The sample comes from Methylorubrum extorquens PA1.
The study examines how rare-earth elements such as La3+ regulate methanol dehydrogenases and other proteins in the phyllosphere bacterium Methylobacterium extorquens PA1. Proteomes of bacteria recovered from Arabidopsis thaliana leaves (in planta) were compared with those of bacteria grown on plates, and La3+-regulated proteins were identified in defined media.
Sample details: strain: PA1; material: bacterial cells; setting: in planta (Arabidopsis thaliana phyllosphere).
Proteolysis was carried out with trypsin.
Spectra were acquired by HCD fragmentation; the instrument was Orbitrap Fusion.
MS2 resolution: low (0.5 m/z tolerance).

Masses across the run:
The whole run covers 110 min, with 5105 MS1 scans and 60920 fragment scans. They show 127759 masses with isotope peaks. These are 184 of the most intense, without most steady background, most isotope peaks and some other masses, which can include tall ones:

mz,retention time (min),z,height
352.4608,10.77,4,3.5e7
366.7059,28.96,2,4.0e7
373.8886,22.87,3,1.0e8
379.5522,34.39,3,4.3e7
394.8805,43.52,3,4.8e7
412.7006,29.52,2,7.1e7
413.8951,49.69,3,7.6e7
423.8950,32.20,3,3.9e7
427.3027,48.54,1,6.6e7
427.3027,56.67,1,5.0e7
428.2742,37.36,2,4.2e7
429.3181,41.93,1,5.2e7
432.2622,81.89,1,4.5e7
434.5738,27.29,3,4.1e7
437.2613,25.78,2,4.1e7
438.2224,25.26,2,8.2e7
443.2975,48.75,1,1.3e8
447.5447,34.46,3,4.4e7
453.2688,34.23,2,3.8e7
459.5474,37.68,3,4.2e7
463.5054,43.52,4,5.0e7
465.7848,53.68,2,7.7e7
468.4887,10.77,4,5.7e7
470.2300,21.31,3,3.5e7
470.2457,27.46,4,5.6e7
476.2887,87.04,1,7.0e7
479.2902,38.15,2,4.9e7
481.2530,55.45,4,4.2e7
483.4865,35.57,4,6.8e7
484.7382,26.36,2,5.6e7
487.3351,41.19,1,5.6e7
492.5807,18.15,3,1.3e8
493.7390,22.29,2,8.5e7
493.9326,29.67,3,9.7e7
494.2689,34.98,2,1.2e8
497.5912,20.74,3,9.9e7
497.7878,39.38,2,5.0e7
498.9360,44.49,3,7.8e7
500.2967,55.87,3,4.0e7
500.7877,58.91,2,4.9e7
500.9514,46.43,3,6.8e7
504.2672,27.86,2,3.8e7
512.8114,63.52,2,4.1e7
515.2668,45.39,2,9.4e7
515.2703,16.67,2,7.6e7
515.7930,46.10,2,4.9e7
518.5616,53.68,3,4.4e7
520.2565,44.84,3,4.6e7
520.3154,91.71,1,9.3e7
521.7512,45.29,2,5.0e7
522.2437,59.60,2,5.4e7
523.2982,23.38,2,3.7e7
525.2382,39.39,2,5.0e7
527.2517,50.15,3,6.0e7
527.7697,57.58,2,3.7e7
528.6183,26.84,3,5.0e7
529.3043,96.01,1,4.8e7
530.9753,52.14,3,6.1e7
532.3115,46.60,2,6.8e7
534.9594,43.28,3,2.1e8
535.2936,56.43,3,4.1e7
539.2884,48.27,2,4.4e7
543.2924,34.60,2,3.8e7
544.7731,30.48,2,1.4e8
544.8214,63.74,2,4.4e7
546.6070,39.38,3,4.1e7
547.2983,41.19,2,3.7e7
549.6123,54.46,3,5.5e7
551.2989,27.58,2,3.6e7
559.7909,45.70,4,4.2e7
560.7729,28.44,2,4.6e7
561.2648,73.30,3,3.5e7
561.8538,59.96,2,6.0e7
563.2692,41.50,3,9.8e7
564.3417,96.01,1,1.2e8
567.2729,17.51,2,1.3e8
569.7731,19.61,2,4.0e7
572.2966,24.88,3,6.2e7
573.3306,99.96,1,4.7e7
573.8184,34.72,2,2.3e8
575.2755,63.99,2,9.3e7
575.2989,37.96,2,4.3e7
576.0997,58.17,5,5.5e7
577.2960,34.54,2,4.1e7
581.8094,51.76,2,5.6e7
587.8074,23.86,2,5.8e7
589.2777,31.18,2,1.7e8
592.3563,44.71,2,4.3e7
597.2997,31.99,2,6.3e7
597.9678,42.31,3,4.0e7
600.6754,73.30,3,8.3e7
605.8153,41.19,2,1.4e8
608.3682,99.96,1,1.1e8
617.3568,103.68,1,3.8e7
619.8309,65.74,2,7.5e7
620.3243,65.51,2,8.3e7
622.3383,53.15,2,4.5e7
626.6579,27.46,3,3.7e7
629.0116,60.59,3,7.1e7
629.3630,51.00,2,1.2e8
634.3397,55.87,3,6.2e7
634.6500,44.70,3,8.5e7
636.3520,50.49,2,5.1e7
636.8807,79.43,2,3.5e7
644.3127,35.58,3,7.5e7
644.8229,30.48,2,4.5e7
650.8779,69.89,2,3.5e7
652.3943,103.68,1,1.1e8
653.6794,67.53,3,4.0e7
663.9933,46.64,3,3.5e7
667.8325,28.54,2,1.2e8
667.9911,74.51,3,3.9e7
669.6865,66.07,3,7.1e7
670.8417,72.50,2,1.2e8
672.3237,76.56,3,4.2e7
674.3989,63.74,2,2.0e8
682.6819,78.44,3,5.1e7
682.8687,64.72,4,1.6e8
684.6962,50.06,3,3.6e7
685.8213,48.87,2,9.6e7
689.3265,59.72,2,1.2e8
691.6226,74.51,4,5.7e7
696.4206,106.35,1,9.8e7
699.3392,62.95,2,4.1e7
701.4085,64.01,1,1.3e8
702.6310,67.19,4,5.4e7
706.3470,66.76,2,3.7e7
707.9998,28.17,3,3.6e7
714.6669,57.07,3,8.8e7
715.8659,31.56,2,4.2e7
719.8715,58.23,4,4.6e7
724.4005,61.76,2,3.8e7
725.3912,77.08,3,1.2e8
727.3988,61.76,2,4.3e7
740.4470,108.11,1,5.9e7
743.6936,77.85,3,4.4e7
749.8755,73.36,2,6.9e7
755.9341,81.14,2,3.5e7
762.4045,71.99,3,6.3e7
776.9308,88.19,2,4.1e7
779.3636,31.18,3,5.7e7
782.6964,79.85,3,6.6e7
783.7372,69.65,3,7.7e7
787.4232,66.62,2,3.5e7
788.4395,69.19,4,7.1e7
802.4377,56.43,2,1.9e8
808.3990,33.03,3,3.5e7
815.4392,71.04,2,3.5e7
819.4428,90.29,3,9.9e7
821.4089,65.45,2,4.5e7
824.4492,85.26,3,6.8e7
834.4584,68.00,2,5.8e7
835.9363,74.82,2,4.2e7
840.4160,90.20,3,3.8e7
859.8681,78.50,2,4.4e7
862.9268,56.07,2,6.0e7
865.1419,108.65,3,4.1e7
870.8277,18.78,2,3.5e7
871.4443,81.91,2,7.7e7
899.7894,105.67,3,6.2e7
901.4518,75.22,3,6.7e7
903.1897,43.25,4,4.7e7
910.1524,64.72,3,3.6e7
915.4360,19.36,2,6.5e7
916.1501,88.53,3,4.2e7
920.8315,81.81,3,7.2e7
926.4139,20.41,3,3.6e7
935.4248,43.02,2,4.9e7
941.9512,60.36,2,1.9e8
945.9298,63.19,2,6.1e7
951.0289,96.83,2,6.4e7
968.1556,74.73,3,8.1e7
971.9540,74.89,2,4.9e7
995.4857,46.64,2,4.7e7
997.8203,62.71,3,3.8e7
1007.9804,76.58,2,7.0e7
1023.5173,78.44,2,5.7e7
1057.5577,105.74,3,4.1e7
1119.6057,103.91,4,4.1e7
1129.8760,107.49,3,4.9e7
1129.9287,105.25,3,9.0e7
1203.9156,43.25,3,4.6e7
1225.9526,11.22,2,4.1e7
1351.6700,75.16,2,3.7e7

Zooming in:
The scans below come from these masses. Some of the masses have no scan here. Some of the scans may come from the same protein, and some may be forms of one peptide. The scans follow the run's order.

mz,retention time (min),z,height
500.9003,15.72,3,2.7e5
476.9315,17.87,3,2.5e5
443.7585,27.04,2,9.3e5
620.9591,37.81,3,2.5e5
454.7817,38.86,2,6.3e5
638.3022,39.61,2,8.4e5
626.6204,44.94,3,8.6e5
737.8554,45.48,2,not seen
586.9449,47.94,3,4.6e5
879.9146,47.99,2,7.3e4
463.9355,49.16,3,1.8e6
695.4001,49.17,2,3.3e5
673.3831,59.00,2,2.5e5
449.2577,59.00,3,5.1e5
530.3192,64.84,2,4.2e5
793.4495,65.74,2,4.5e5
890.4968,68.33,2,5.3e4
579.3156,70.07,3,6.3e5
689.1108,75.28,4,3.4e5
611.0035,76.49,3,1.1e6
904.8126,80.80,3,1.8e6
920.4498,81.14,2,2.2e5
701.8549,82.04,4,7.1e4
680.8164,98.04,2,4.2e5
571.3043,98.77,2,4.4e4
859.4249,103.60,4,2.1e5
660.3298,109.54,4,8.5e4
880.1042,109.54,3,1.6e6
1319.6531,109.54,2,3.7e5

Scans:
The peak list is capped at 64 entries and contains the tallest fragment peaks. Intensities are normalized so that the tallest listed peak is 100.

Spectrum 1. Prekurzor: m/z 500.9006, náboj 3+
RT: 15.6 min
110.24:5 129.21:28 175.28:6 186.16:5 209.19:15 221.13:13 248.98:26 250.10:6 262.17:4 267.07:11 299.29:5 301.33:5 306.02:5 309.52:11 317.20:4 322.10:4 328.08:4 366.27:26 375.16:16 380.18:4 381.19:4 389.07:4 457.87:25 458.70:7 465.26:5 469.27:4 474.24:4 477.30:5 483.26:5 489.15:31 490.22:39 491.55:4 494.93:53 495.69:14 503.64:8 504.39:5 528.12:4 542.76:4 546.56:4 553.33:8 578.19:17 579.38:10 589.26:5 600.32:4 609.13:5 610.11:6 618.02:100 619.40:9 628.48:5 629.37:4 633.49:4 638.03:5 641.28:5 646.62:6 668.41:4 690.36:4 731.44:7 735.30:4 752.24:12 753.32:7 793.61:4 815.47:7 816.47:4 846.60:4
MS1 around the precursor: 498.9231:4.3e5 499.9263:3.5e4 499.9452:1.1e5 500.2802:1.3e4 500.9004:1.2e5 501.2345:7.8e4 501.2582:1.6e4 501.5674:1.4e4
Interpreted peaks: 262.17 y2, 375.16 y3, 490.22 y4, 309.52 y5 2+, 731.44 y6, 366.27 y6 2+, 589.26 y10 2+, 618.02 y11 2+, 457.87 y12 3+, 267.07 b2, 328.08 b6 2+, 600.32 y5-H2O, 248.98 b2-H2O, 752.24 b7-H2O, 494.93 precursor-H2O 3+, 753.32 b7-H2O isotope
Suggested sequence: EHGGNC[Carbamidomethyl]DIKDLSR
Probability correct: 99%
Alternative assignments: none close
From: Formamidase (BK022_14030, A0A1S1P8C9, Methylorubrum extorquens)

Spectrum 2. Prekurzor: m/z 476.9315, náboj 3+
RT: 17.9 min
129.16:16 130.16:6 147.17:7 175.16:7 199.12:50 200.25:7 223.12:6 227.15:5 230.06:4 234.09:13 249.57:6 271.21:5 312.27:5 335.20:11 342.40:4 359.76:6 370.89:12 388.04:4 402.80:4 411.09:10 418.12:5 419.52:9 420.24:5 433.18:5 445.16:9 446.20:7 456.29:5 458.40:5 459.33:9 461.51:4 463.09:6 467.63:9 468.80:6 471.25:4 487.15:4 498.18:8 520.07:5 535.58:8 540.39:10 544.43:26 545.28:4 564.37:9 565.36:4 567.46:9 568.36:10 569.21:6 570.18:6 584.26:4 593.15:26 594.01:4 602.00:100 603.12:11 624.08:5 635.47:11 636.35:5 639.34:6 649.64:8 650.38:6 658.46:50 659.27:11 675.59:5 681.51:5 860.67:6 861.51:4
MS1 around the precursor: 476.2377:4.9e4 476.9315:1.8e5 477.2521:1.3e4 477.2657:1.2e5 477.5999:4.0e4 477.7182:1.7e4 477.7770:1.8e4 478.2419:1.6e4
Interpreted peaks: 147.17 y1, 234.09 y2, 335.20 y3, 564.37 y5, 635.47 y6, 544.43 y10 2+, 602.00 y11 2+, 658.46 y12 2+, 227.15 b2, 498.18 b4, 129.16 y1-H2O, 445.16 y4-H2O, 199.12 a2, 565.36 y5 isotope, 636.35 y6 isotope
Suggested sequence: LIDRAPQATQTSK
Probability correct: 99%
Alternative assignments: none close
From: Putative Monooxygenase, FAD-binding (TK0001_2685, A0A2N9API8, Methylorubrum extorquens)

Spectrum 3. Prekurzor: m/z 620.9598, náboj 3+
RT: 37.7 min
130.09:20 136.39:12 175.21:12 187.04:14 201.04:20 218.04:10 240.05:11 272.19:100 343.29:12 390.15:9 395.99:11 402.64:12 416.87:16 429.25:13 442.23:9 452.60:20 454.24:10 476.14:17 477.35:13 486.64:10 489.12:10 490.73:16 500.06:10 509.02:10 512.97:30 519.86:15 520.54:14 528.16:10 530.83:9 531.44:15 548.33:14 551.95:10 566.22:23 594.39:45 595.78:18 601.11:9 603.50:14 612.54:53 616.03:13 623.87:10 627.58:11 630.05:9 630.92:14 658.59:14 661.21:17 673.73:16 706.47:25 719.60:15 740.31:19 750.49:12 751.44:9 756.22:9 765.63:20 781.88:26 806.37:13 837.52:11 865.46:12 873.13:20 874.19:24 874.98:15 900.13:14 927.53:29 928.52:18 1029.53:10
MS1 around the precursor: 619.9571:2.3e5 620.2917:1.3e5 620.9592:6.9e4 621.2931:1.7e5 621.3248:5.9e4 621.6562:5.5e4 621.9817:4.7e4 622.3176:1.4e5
Interpreted peaks: 175.21 y1, 272.19 y2, 740.31 y8, 837.52 y9, 343.29 b2, 927.53 b8, 512.97 b9 2+, 673.73 b13 2+, 928.52 b8 isotope
Suggested sequence: WRPEDADGPPPGAGADPR
Probability correct: 45%
Alternative assignments: none close
From: Putative Monooxygenase, FAD-binding (TK0001_2685, A0A2N9API8, Methylorubrum extorquens), if the peptide is right

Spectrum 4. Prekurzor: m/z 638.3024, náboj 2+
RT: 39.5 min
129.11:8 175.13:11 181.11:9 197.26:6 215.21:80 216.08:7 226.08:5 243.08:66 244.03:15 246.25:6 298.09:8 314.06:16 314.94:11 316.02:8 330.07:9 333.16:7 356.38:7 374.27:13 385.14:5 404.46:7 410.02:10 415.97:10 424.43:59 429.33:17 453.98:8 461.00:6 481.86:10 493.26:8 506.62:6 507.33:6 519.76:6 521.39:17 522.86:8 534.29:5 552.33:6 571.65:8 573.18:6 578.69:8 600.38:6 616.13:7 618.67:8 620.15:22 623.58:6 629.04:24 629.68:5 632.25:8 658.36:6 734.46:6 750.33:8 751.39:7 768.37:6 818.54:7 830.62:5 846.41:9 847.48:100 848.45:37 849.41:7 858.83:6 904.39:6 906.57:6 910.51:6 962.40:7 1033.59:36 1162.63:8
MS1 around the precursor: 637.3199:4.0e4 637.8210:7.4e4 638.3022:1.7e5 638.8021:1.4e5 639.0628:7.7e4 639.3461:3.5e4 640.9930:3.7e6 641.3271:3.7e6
Interpreted peaks: 175.13 y1, 246.25 y2, 374.27 y3, 521.39 y4, 750.33 y6, 847.48 y7, 424.43 y7 2+, 962.40 y8, 481.86 y8 2+, 1033.59 y9, 1162.63 y10, 243.08 b2, 314.06 b3, 429.33 b4, 356.38 y3-H2O, 215.21 a2, 848.45 y7 isotope
Suggested sequence: IEADPNDFQAR
Probability correct: 99%
Alternative assignments: none close
From: Co-chaperone YbbN (BK022_18670, A0A1S1P6F6, Methylorubrum extorquens)

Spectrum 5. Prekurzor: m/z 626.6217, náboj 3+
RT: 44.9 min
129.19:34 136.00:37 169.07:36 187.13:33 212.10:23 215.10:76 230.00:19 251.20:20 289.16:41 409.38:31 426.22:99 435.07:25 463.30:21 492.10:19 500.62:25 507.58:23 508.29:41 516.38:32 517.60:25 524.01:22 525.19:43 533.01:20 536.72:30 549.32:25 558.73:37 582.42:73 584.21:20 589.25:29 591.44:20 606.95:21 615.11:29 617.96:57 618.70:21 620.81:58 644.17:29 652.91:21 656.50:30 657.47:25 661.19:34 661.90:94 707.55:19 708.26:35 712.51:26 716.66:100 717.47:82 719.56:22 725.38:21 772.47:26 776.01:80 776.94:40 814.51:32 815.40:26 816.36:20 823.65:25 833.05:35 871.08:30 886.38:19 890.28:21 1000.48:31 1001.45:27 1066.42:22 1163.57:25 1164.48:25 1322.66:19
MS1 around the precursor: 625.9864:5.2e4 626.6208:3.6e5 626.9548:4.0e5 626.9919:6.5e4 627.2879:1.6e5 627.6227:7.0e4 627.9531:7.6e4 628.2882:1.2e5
Interpreted peaks: 289.16 y2, 426.22 y3, 525.19 y4, 1000.48 y8, 500.62 y8 2+, 1163.57 y9, 582.42 y9 2+, 617.96 y10 2+, 661.19 y11 2+, 725.38 y12 2+, 776.01 y13 2+, 890.28 y15 2+, 215.10 b2, 508.29 y4-NH3, 187.13 a2, 620.81 precursor-H2O 3+, 136.00 immonium Y
Suggested sequence: VDLTQSAYDNDMVHNR
Probability correct: 99%
Alternative assignments: none close
From: Formamidase (BK022_14030, A0A1S1P8C9, Methylorubrum extorquens)

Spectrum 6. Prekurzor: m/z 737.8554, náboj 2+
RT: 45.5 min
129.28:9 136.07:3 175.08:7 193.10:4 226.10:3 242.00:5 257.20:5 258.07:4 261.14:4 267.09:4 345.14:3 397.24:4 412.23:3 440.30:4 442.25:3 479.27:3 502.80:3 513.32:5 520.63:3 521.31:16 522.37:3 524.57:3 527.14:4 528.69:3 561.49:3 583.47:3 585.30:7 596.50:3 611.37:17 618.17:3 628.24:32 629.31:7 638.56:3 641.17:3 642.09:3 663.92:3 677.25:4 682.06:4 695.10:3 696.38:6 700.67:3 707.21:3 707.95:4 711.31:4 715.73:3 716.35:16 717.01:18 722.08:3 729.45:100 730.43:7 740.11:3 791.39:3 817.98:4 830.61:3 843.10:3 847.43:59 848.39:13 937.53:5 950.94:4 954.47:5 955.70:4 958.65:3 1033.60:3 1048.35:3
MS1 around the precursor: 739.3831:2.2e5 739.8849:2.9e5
Compared with scan 4, this peptide measures about 199.11 Da heavier. Recurring here: scan 4's y1, y4 and y7. Moved by the same mass: that scan's b2 to 442.25 (b3 here), b3 to 513.32 (b4 here), b4 to 628.24 (b5 here).
Interpreted peaks: 175.08 y1, 521.31 y4, 847.43 y7, 442.25 b3, 513.32 b4, 628.24 b5, 954.47 b8, 611.37 b5-NH3, 522.37 y4 isotope, 629.31 b5 isotope, 848.39 y7 isotope
Suggested sequence: [Carbamyl]-RIEADPNDFQAR
Probability correct: 85%
Alternative assignments: none close
From: Co-chaperone YbbN (BK022_18670, A0A1S1P6F6, Methylorubrum extorquens)

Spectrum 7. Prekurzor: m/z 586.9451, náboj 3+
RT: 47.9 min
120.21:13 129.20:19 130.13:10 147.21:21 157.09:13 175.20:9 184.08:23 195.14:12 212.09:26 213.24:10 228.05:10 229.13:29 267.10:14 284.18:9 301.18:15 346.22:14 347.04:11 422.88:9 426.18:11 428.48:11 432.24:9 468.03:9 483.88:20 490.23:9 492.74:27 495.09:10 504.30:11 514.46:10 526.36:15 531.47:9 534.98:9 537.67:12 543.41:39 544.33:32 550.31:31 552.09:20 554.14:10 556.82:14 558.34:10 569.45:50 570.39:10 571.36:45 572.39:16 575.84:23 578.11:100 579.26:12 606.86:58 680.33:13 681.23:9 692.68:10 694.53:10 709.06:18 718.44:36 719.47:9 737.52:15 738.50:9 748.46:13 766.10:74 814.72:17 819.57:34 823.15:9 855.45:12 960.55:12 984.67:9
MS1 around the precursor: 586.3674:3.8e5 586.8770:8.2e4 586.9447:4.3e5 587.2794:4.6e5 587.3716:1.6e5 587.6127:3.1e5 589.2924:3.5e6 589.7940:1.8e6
Interpreted peaks: 147.21 y1, 346.22 y3, 571.36 y5, 718.44 y6, 855.45 y7, 428.48 y7 2+, 984.67 y8, 492.74 y8 2+, 550.31 y9 2+, 606.86 y10 2+, 680.33 y11 2+, 709.06 y12 2+, 737.52 y13 2+, 766.10 y14 2+, 823.15 y15 2+, 229.13 b2, 212.09 b2-NH3, 120.21 immonium F, 572.39 y5 isotope, 719.47 y6 isotope
Suggested sequence: NNGGGFLDEHFPQAQK
Probability correct: 99%
Alternative assignments: none close
From: Formamidase (BK022_14030, A0A1S1P8C9, Methylorubrum extorquens)

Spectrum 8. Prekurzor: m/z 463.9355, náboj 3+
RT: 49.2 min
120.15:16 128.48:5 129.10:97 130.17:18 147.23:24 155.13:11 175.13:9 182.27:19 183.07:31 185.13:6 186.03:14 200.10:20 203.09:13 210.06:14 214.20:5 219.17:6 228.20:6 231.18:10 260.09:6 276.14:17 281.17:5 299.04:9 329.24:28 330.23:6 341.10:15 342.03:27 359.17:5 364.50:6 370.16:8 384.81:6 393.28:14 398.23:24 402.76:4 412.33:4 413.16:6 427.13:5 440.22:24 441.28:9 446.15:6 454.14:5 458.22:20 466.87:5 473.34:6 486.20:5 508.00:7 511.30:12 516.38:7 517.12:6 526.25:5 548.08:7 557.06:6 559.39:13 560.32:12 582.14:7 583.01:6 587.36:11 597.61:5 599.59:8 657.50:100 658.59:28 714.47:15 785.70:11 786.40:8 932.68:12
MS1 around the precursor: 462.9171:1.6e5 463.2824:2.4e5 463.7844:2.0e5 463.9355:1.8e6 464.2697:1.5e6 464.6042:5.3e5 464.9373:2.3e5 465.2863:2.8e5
Interpreted peaks: 147.23 y1, 473.34 y4, 657.50 y6, 329.24 y6 2+, 785.70 y7, 393.28 y7 2+, 932.68 y8, 466.87 y8 2+, 582.14 y10 2+, 228.20 b2, 359.17 b3, 129.10 y1-H2O, 440.22 b4-H2O, 587.36 b5-H2O, 120.15 immonium F, 658.59 y6 isotope
Suggested sequence: QVMVFKPSNVLK
Probability correct: 99%
Alternative assignments: none close
From: Integration host factor subunit alpha (ihfA, A9W4E5, Methylorubrum extorquens)

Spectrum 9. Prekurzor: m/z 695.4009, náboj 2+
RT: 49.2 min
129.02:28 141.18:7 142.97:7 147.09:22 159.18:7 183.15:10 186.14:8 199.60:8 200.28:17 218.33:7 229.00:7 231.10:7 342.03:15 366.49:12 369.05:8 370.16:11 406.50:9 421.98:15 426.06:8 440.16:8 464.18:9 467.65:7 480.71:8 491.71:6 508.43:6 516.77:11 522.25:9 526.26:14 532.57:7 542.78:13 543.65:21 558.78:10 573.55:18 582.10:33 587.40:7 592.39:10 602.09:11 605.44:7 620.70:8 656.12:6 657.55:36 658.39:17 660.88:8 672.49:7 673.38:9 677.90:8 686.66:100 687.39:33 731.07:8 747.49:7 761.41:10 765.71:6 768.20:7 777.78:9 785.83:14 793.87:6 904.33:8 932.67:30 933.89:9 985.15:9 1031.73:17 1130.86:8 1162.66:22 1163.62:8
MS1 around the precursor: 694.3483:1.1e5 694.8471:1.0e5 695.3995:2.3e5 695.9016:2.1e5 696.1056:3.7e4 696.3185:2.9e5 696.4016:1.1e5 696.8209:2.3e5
Same neutral mass as scan 8, in a different charge state and at about the same time. The peaks in common include that scan's y1, y6, y7, y8 and y10 2+.
Interpreted peaks: 147.09 y1, 657.55 y6, 785.83 y7, 932.67 y8, 1162.66 y10, 582.10 y10 2+, 605.44 b5, 1130.86 b10, 440.16 b4-H2O, 587.40 b5-H2O, 200.28 a2, 1031.73 y9 or b9, 686.66 precursor-H2O 2+, 658.39 y6 isotope, 1163.62 y10 isotope
Suggested sequence: QVMVFKPSNVLK
Probability correct: 99%
Alternative assignments: none close
From: Integration host factor subunit alpha (ihfA, A9W4E5, Methylorubrum extorquens)

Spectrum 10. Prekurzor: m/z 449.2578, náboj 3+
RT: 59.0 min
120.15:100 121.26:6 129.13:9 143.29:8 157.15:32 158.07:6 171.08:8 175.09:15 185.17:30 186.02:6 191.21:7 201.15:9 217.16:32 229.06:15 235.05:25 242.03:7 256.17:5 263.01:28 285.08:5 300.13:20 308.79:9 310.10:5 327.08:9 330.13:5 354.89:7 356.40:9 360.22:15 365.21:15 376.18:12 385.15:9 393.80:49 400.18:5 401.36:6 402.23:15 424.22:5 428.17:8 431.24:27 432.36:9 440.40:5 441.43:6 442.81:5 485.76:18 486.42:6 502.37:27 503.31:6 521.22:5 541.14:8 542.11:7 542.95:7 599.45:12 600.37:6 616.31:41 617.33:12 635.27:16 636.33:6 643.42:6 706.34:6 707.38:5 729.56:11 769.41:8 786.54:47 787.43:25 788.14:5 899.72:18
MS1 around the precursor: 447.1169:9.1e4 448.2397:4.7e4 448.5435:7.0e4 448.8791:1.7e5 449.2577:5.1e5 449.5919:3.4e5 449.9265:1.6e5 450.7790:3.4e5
Interpreted peaks: 175.09 y1, 360.22 y3, 431.24 y4, 502.37 y5, 616.31 y6, 308.79 y6 2+, 729.56 y7, 365.21 y7 2+, 786.54 y8, 393.80 y8 2+, 485.76 y10 2+, 376.18 b3, 157.15 y1-H2O, 769.41 y8-NH3, 235.05 a2, 263.01 b2 or y8 3+, 120.15 immonium F, 432.36 y4 isotope, 503.31 y5 isotope, 787.43 y8 isotope
Suggested sequence: FDLALGLNAAGKR
Probability correct: 99%
Alternative assignments: none close
From: Co-chaperone YbbN (BK022_18670, A0A1S1P6F6, Methylorubrum extorquens)

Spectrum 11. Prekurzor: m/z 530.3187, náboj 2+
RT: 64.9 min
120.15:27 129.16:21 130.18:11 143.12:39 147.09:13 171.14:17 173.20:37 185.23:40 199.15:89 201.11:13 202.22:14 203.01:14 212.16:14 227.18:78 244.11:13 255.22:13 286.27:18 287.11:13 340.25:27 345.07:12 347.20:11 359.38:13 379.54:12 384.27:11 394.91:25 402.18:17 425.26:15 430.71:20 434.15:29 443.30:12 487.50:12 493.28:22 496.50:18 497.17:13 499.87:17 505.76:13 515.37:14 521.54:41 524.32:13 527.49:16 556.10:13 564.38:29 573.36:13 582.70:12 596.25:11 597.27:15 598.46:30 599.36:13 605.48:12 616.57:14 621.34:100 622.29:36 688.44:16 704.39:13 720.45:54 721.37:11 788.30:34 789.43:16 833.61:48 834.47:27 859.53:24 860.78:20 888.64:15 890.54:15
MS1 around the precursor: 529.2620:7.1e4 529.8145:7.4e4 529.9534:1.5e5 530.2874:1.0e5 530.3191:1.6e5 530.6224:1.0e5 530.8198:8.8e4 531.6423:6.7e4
Interpreted peaks: 493.28 y5, 564.38 y6, 621.34 y7, 720.45 y8, 833.61 y9, 227.18 b2, 340.25 b3, 496.50 b5, 199.15 a2, 521.54 precursor-H2O 2+, 120.15 immonium F, 622.29 y7 isotope, 721.37 y8 isotope, 834.47 y9 isotope
Suggested sequence: LILVGAGGFGR
Probability correct: 99%
Alternative assignments: none close
From: Hexapeptide transferase (BK022_02440, A0A1S1P9R4, Methylorubrum extorquens)

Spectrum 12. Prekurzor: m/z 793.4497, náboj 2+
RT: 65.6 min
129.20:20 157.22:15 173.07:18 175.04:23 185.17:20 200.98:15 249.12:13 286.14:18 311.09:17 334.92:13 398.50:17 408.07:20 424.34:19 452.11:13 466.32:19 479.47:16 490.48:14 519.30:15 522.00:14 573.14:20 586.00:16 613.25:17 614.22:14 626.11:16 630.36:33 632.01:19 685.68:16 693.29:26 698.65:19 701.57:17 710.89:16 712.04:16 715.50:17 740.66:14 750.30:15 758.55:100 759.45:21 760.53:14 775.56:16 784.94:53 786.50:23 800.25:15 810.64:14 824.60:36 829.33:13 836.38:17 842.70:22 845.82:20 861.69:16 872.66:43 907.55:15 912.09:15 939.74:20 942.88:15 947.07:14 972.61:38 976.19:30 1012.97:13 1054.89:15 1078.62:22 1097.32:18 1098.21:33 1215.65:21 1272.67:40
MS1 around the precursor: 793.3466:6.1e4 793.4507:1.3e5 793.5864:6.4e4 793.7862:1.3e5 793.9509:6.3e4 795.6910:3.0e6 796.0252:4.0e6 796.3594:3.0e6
Interpreted peaks: 175.04 y1, 573.14 y5, 630.36 y6, 701.57 y7, 758.55 y8, 972.61 y10, 1215.65 y13, 1272.67 y14, 200.98 b2, 715.50 b8, 613.25 y6-NH3, 173.07 a2, 286.14 a3, 759.45 y8 isotope
Suggested sequence: VTIGDGATIGAGSIVVR
Probability correct: 99%
Alternative assignments: none close
From: Hexapeptide transferase (BK022_02440, A0A1S1P9R4, Methylorubrum extorquens)

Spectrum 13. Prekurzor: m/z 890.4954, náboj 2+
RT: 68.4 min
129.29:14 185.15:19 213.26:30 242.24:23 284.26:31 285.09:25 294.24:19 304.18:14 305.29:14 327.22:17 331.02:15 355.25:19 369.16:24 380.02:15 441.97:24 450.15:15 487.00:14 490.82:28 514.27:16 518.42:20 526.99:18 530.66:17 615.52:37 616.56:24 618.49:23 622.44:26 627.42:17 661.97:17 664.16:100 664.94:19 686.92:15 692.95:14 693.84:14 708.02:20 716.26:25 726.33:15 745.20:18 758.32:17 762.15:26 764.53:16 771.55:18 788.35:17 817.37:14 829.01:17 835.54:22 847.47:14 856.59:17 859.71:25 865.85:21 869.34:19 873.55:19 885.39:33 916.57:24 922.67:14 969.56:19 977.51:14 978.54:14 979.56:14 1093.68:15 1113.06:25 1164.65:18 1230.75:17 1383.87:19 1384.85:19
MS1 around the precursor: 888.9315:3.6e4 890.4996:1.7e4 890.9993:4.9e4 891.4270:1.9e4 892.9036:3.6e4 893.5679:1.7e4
Interpreted peaks: 518.42 y4, 916.57 y8, 664.16 y12 2+, 1383.87 y13, 213.26 b2, 284.26 b3, 185.15 a2, 615.52 y5 or y11 2+, 1384.85 y13 isotope
Suggested sequence: LVALGPPSETVTPETLR
Probability correct: 99%
Alternative assignments: none close
From: ABC transporter ATP-binding protein (KEC54_21700, A0AAX3WBU1, Methylorubrum extorquens)

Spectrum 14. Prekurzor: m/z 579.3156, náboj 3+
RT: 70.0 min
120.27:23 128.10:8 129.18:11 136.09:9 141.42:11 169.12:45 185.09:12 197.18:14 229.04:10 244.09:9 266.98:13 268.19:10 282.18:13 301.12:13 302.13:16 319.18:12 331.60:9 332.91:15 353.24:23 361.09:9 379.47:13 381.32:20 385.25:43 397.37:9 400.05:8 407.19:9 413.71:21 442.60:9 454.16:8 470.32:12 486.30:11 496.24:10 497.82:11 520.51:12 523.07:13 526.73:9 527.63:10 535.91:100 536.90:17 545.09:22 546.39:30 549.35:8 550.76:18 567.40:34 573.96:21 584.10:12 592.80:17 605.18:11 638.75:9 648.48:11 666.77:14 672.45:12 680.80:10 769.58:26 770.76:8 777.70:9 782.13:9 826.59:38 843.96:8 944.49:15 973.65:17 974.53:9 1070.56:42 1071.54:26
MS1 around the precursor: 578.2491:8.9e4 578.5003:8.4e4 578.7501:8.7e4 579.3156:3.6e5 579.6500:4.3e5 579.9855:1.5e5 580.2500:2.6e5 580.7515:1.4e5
Interpreted peaks: 672.45 y6, 769.58 y7, 385.25 y7 2+, 826.59 y8, 973.65 y9, 1070.56 y10, 535.91 y10 2+, 592.80 y11 2+, 197.18 b2, 381.32 b4, 666.77 b7, 648.48 b7-H2O, 169.12 a2, 120.27 immonium F, 974.53 y9 isotope, 1071.54 y10 isotope
Suggested sequence: VPALATLPFGPTAHMGR
Probability correct: 99%
Alternative assignments: none close
From: Formamidase (BK022_14030, A0A1S1P8C9, Methylorubrum extorquens)

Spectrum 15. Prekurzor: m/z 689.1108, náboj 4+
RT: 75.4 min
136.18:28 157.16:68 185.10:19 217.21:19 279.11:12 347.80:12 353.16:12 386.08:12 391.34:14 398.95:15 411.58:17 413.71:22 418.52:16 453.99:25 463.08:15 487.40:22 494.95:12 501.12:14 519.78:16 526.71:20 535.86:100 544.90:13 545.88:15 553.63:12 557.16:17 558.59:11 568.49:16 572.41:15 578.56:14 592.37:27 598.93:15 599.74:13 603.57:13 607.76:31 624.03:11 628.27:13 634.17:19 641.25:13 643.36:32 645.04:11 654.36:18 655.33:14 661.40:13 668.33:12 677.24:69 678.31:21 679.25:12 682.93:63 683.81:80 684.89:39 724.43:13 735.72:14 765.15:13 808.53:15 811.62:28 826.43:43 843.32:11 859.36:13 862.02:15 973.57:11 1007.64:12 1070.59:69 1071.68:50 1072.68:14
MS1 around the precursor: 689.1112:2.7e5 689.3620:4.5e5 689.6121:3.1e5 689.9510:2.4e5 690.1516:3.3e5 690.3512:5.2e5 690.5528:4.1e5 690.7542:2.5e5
Against scan 14, the neutral mass is about 1017.49 Da heavier. Shared peaks include scan 14's y8, y9, y10, y10 2+ and y11 2+.
Interpreted peaks: 826.43 y8, 973.57 y9, 487.40 y9 2+, 1070.59 y10, 535.86 y10 2+, 592.37 y11 2+, 185.10 b2, 463.08 b4, 607.76 b11 2+, 643.36 b12 2+, 735.72 b14 2+, 157.16 a2 or y1-H2O, 136.18 immonium Y, 1071.68 y10 isotope
Suggested sequence: ALYDTNPSRVPALATLPFGPTAHMGR
Probability correct: 99%
Alternative assignments: none close
From: Formamidase (BK022_14030, A0A1S1P8C9, Methylorubrum extorquens)

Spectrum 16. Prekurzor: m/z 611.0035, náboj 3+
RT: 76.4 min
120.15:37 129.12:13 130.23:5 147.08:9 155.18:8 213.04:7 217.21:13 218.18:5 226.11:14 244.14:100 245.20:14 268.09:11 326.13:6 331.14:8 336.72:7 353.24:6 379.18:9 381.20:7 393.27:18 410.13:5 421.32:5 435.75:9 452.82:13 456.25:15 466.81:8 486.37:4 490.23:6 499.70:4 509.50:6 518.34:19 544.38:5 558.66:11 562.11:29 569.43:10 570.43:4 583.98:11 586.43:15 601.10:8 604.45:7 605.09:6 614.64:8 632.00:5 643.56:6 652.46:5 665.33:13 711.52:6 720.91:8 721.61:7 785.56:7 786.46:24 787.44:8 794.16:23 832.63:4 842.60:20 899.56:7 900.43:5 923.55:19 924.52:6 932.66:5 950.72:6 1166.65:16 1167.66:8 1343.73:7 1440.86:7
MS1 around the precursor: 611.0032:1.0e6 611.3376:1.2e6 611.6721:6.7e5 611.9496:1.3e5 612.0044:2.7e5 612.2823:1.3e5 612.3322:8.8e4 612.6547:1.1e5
Interpreted peaks: 147.08 y1, 244.14 y2, 456.25 y4, 569.43 y5, 786.46 y7, 899.56 y8, 1166.65 y11, 583.98 y11 2+, 652.46 y12 2+, 794.16 y15 2+, 842.60 y16 2+, 562.11 y16 3+, 665.33 b6, 410.13 b8 2+, 932.66 b9, 466.81 b9 2+, 632.00 b12 2+, 129.12 y1-H2O, 226.11 y2-H2O, 217.21 a2, 605.09 precursor-H2O 3+, 120.15 immonium F, 570.43 y5 isotope, 787.44 y7 isotope, 900.43 y8 isotope, 1167.66 y11 isotope
Suggested sequence: FPGLIHPGLIGC[Carbamidomethyl]LPDPK
Probability correct: 99%
Alternative assignments: none close
From: Formamidase (BK022_14030, A0A1S1P8C9, Methylorubrum extorquens)

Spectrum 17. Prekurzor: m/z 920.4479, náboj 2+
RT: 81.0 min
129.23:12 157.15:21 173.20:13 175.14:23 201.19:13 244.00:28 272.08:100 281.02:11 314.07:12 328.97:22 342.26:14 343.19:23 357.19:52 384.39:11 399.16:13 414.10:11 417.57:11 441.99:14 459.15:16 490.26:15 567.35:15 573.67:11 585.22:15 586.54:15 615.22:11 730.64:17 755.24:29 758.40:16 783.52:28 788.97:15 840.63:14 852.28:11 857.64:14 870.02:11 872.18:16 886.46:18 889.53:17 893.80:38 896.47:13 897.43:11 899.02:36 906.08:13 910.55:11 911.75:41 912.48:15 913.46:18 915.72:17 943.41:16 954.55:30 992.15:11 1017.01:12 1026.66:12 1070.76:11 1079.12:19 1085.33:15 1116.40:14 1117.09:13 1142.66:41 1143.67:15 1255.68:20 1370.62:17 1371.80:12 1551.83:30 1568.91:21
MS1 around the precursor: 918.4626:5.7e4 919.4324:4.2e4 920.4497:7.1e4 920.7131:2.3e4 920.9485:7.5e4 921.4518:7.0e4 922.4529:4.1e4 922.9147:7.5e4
Interpreted peaks: 175.14 y1, 272.08 y2, 343.19 y3, 783.52 y7, 954.55 y9, 1085.33 y10, 1142.66 y11, 1255.68 y12, 1370.62 y13, 129.23 b2, 244.00 b3, 357.19 b4, 585.22 b6, 755.24 b8, 886.46 b9, 943.41 b10, 1568.91 b16, 157.15 y1-H2O, 567.35 b6-H2O, 1551.83 b16-NH3, 911.75 precursor-H2O 2+, 1143.67 y11 isotope, 1371.80 y13 isotope
Suggested sequence: GADIIDLGMGNPDLDAPR
Probability correct: 99%
Alternative assignments: none close
From: Aminotransferase (BK022_11940, A0A1S1P5F4, Methylorubrum extorquens)

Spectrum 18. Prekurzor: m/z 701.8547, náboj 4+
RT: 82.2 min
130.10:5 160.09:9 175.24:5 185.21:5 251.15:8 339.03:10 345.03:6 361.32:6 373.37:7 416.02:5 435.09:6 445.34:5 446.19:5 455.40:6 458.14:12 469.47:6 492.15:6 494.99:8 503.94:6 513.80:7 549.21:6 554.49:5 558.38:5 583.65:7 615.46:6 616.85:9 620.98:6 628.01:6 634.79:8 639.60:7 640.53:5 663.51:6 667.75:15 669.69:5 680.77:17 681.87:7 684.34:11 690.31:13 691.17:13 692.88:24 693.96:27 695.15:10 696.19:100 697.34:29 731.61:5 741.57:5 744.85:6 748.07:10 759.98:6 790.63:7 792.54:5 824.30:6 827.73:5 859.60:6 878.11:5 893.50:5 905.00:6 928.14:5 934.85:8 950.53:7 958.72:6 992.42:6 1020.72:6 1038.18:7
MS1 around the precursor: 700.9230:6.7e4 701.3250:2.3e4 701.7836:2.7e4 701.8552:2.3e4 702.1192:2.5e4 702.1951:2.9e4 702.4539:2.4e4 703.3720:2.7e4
Interpreted peaks: no assignments
Suggested sequence: not identified

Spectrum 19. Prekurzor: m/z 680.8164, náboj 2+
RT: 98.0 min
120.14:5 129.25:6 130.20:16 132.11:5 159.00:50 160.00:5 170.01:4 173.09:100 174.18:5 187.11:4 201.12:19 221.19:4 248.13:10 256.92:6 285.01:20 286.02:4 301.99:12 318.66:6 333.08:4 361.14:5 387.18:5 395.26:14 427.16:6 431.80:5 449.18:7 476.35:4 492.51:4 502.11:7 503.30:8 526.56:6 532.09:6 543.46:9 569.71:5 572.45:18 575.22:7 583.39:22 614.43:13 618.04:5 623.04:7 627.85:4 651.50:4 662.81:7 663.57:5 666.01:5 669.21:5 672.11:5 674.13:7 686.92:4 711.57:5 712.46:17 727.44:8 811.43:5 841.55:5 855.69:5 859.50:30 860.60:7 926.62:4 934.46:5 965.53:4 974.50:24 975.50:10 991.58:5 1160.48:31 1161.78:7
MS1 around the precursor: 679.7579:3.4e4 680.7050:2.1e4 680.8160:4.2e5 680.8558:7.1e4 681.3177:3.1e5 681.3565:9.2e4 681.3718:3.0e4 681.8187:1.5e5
Interpreted peaks: 248.13 y2, 395.26 y3, 583.39 y5, 712.46 y6, 859.50 y7, 974.50 y8, 1160.48 y9, 201.12 b2, 387.18 b3, 502.11 b4, 130.20 y1-NH3, 841.55 y7-H2O, 173.09 a2, 120.14 immonium F, 159.00 immonium W, 860.60 y7 isotope, 975.50 y8 isotope
Suggested sequence: SIWDFEGMFTK
Probability correct: 99%
Alternative assignments: none close
From: Formamidase (BK022_14030, A0A1S1P8C9, Methylorubrum extorquens)

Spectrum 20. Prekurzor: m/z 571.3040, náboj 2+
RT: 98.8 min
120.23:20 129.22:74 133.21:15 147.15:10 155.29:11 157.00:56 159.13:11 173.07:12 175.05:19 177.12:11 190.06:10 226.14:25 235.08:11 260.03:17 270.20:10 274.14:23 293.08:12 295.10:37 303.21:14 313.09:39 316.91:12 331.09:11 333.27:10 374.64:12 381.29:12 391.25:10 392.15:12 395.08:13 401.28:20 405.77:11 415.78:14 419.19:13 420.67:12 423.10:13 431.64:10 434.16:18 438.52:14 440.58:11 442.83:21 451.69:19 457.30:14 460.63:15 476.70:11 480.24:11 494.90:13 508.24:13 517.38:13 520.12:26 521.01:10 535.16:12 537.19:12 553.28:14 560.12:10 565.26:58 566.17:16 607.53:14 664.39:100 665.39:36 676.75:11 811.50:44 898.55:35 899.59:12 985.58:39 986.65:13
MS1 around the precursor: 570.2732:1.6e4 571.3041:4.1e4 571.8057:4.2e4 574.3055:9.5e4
Interpreted peaks: 175.05 y1, 274.14 y2, 520.12 y4, 607.53 y5, 664.39 y6, 811.50 y7, 898.55 y8, 985.58 y9, 157.00 b1, 331.09 b3, 535.16 b5, 226.14 b2-H2O, 313.09 b3-H2O, 129.22 a1, 303.21 a3, 120.23 immonium F, 521.01 y4 isotope, 665.39 y6 isotope, 899.59 y8 isotope, 986.65 y9 isotope
Suggested sequence: [Carbamyl]-LSSFGSFVVR
Probability correct: 90%
Alternative assignments: none close
From: Integration host factor subunit alpha (ihfA, A9W4E5, Methylorubrum extorquens)

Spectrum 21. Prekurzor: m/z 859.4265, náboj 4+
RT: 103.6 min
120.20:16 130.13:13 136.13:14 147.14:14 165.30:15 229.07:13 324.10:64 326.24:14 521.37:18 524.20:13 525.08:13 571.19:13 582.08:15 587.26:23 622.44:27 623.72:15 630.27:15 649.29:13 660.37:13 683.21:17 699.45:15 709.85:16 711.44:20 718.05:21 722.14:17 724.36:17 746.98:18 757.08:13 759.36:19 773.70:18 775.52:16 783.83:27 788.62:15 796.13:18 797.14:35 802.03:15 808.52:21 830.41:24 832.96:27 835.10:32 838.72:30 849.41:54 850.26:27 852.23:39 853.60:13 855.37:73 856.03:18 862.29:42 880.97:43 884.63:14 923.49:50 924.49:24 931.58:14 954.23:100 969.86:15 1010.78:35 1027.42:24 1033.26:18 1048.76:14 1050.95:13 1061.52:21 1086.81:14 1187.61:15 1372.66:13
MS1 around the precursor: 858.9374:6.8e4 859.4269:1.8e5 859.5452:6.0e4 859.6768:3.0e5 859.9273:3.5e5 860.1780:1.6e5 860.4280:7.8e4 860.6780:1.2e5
Interpreted peaks: 147.14 y1, 521.37 y5, 622.44 y6, 808.52 y7, 923.49 y8, 1187.61 y10, 797.14 y21 3+, 853.60 y23 3+, 324.10 b2, 649.29 b5, 954.23 b17 2+, 1010.78 b18 2+, 130.13 y1-NH3, 849.41 a7, 855.37 precursor-H2O 4+, 120.20 immonium F, 136.13 immonium Y, 924.49 y8 isotope
Suggested sequence: WHPDIPMVATVKPGDDFIVETYDWTGGFIK
Probability correct: 99%
Alternative assignments: none close
From: Formamidase (BK022_14030, A0A1S1P8C9, Methylorubrum extorquens)

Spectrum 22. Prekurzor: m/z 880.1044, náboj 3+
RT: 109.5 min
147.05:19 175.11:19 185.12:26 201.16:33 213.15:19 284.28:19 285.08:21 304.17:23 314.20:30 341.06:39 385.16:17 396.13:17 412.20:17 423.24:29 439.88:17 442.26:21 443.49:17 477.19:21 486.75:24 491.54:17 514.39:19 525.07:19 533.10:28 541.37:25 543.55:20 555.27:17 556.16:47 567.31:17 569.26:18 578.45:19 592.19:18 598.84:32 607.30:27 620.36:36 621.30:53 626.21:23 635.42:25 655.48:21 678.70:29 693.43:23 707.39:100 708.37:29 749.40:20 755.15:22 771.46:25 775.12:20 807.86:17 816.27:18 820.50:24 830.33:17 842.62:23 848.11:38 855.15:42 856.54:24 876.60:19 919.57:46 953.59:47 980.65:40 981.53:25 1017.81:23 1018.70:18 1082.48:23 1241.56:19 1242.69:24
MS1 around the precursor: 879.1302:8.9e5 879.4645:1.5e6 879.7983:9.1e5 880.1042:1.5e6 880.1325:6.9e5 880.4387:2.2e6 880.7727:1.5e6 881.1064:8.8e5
Interpreted peaks: 147.05 y1, 620.36 y6, 707.39 y7, 820.50 y8, 980.65 y9, 541.37 y10 2+, 1241.56 y11, 621.30 y11 2+, 201.16 b2, 771.46 b8, 578.45 b12 2+, 412.20 b5-H2O, 953.59 b10-H2O, 708.37 y7 isotope, 981.53 y9 isotope
Suggested sequence: AESAALVETVLAEIC[Carbamidomethyl]TC[Carbamidomethyl]LSSGETVK
Probability correct: 90%
Alternative assignments: none close
From: Integration host factor subunit alpha (ihfA, A9W4E5, Methylorubrum extorquens)

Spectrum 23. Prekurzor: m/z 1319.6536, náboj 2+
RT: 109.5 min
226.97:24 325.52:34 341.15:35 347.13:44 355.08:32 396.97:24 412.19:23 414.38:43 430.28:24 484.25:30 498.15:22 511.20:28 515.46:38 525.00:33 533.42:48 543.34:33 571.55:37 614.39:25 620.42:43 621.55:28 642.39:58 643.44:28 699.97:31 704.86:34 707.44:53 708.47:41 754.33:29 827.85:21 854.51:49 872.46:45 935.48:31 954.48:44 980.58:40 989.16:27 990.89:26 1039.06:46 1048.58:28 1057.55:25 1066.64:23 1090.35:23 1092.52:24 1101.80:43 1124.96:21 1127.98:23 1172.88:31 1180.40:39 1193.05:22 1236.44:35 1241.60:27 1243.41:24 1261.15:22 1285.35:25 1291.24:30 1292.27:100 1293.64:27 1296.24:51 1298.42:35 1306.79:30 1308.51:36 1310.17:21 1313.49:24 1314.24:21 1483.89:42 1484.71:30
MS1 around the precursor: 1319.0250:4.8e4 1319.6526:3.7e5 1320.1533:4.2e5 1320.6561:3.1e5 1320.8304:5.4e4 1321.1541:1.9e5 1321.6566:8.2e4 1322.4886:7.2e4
The same neutral mass as scan 22, in a different charge state and at about the same time. Shared peaks include that scan's y6, y7, y9 and y11.
Interpreted peaks: 533.42 y5, 620.42 y6, 707.44 y7, 980.58 y9, 1241.60 y11, 1483.89 y13, 1048.58 y19 2+, 430.28 b5, 543.34 b6, 642.39 b7, 872.46 b9, 341.15 b4-H2O, 412.19 b5-H2O, 854.51 b9-H2O, 1066.64 b11-H2O, 614.39 a7, 643.44 b7 isotope, 1484.71 y13 isotope
Suggested sequence: AESAALVETVLAEIC[Carbamidomethyl]TC[Carbamidomethyl]LSSGETVK
Probability correct: 90%
Alternative assignments: none close
From: Integration host factor subunit alpha (ihfA, A9W4E5, Methylorubrum extorquens)

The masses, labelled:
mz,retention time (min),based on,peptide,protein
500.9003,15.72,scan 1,EHGGNC[Carbamidomethyl]DIKDLSR,Formamidase (A0A1S1P8C9)
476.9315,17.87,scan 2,LIDRAPQATQTSK,"Putative Monooxygenase, FAD-binding (A0A2N9API8)"
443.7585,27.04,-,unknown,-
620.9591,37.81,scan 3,WRPEDADGPPPGAGADPR (only a guess),"Putative Monooxygenase, FAD-binding (A0A2N9API8), if the peptide is right"
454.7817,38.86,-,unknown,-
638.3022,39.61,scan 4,IEADPNDFQAR,Co-chaperone YbbN (A0A1S1P6F6)
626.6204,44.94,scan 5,VDLTQSAYDNDMVHNR,Formamidase (A0A1S1P8C9)
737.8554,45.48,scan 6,[Carbamyl]-RIEADPNDFQAR,Co-chaperone YbbN (A0A1S1P6F6)
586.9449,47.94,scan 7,NNGGGFLDEHFPQAQK,Formamidase (A0A1S1P8C9)
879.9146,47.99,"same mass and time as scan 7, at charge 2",NNGGGFLDEHFPQAQK,Formamidase (A0A1S1P8C9)
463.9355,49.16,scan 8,QVMVFKPSNVLK,ihfA
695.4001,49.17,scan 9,QVMVFKPSNVLK,ihfA
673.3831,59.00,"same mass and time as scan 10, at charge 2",FDLALGLNAAGKR,Co-chaperone YbbN (A0A1S1P6F6)
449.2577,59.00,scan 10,FDLALGLNAAGKR,Co-chaperone YbbN (A0A1S1P6F6)
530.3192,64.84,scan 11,LILVGAGGFGR,Hexapeptide transferase (A0A1S1P9R4)
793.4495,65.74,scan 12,VTIGDGATIGAGSIVVR,Hexapeptide transferase (A0A1S1P9R4)
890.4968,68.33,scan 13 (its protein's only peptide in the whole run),LVALGPPSETVTPETLR,ABC transporter ATP-binding protein (A0AAX3WBU1) (rests on one peptide)
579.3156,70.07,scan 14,VPALATLPFGPTAHMGR,Formamidase (A0A1S1P8C9)
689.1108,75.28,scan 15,ALYDTNPSRVPALATLPFGPTAHMGR,Formamidase (A0A1S1P8C9)
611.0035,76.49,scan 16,FPGLIHPGLIGC[Carbamidomethyl]LPDPK,Formamidase (A0A1S1P8C9)
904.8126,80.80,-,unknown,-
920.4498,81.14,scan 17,GADIIDLGMGNPDLDAPR,Aminotransferase (A0A1S1P5F4)
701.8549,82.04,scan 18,unknown,-
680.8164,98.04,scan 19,SIWDFEGMFTK,Formamidase (A0A1S1P8C9)
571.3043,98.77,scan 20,[Carbamyl]-LSSFGSFVVR,ihfA
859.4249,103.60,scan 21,WHPDIPMVATVKPGDDFIVETYDWTGGFIK,Formamidase (A0A1S1P8C9)
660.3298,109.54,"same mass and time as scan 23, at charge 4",AESAALVETVLAEIC[Carbamidomethyl]TC[Carbamidomethyl]LSSGETVK,ihfA
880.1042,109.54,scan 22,AESAALVETVLAEIC[Carbamidomethyl]TC[Carbamidomethyl]LSSGETVK,ihfA
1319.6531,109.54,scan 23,AESAALVETVLAEIC[Carbamidomethyl]TC[Carbamidomethyl]LSSGETVK,ihfA

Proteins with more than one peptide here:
- Scans 1, 5, 7, 14, 15, 16, 19 and 21: 8 peptides of Formamidase (BK022_14030, A0A1S1P8C9, Methylorubrum extorquens). These scans cover residues 8-53, 111-137, 146-162, 173-198 and 219-231 of its 409 residues.
- Scans 4, 6 and 10: 3 peptides of Co-chaperone YbbN (BK022_18670, A0A1S1P6F6, Methylorubrum extorquens). These scans cover residues 225-249 of its 302 residues.
- Scans 8, 9, 20, 22 and 23: 3 peptides of Integration host factor subunit alpha (ihfA, A9W4E5, Methylorubrum extorquens). These scans cover residues 24-58 and 80-91 of its 108 residues.
- Scans 11 and 12: 2 peptides of Hexapeptide transferase (BK022_02440, A0A1S1P9R4, Methylorubrum extorquens). These scans cover residues 7-17 and 178-194 of its 216 residues.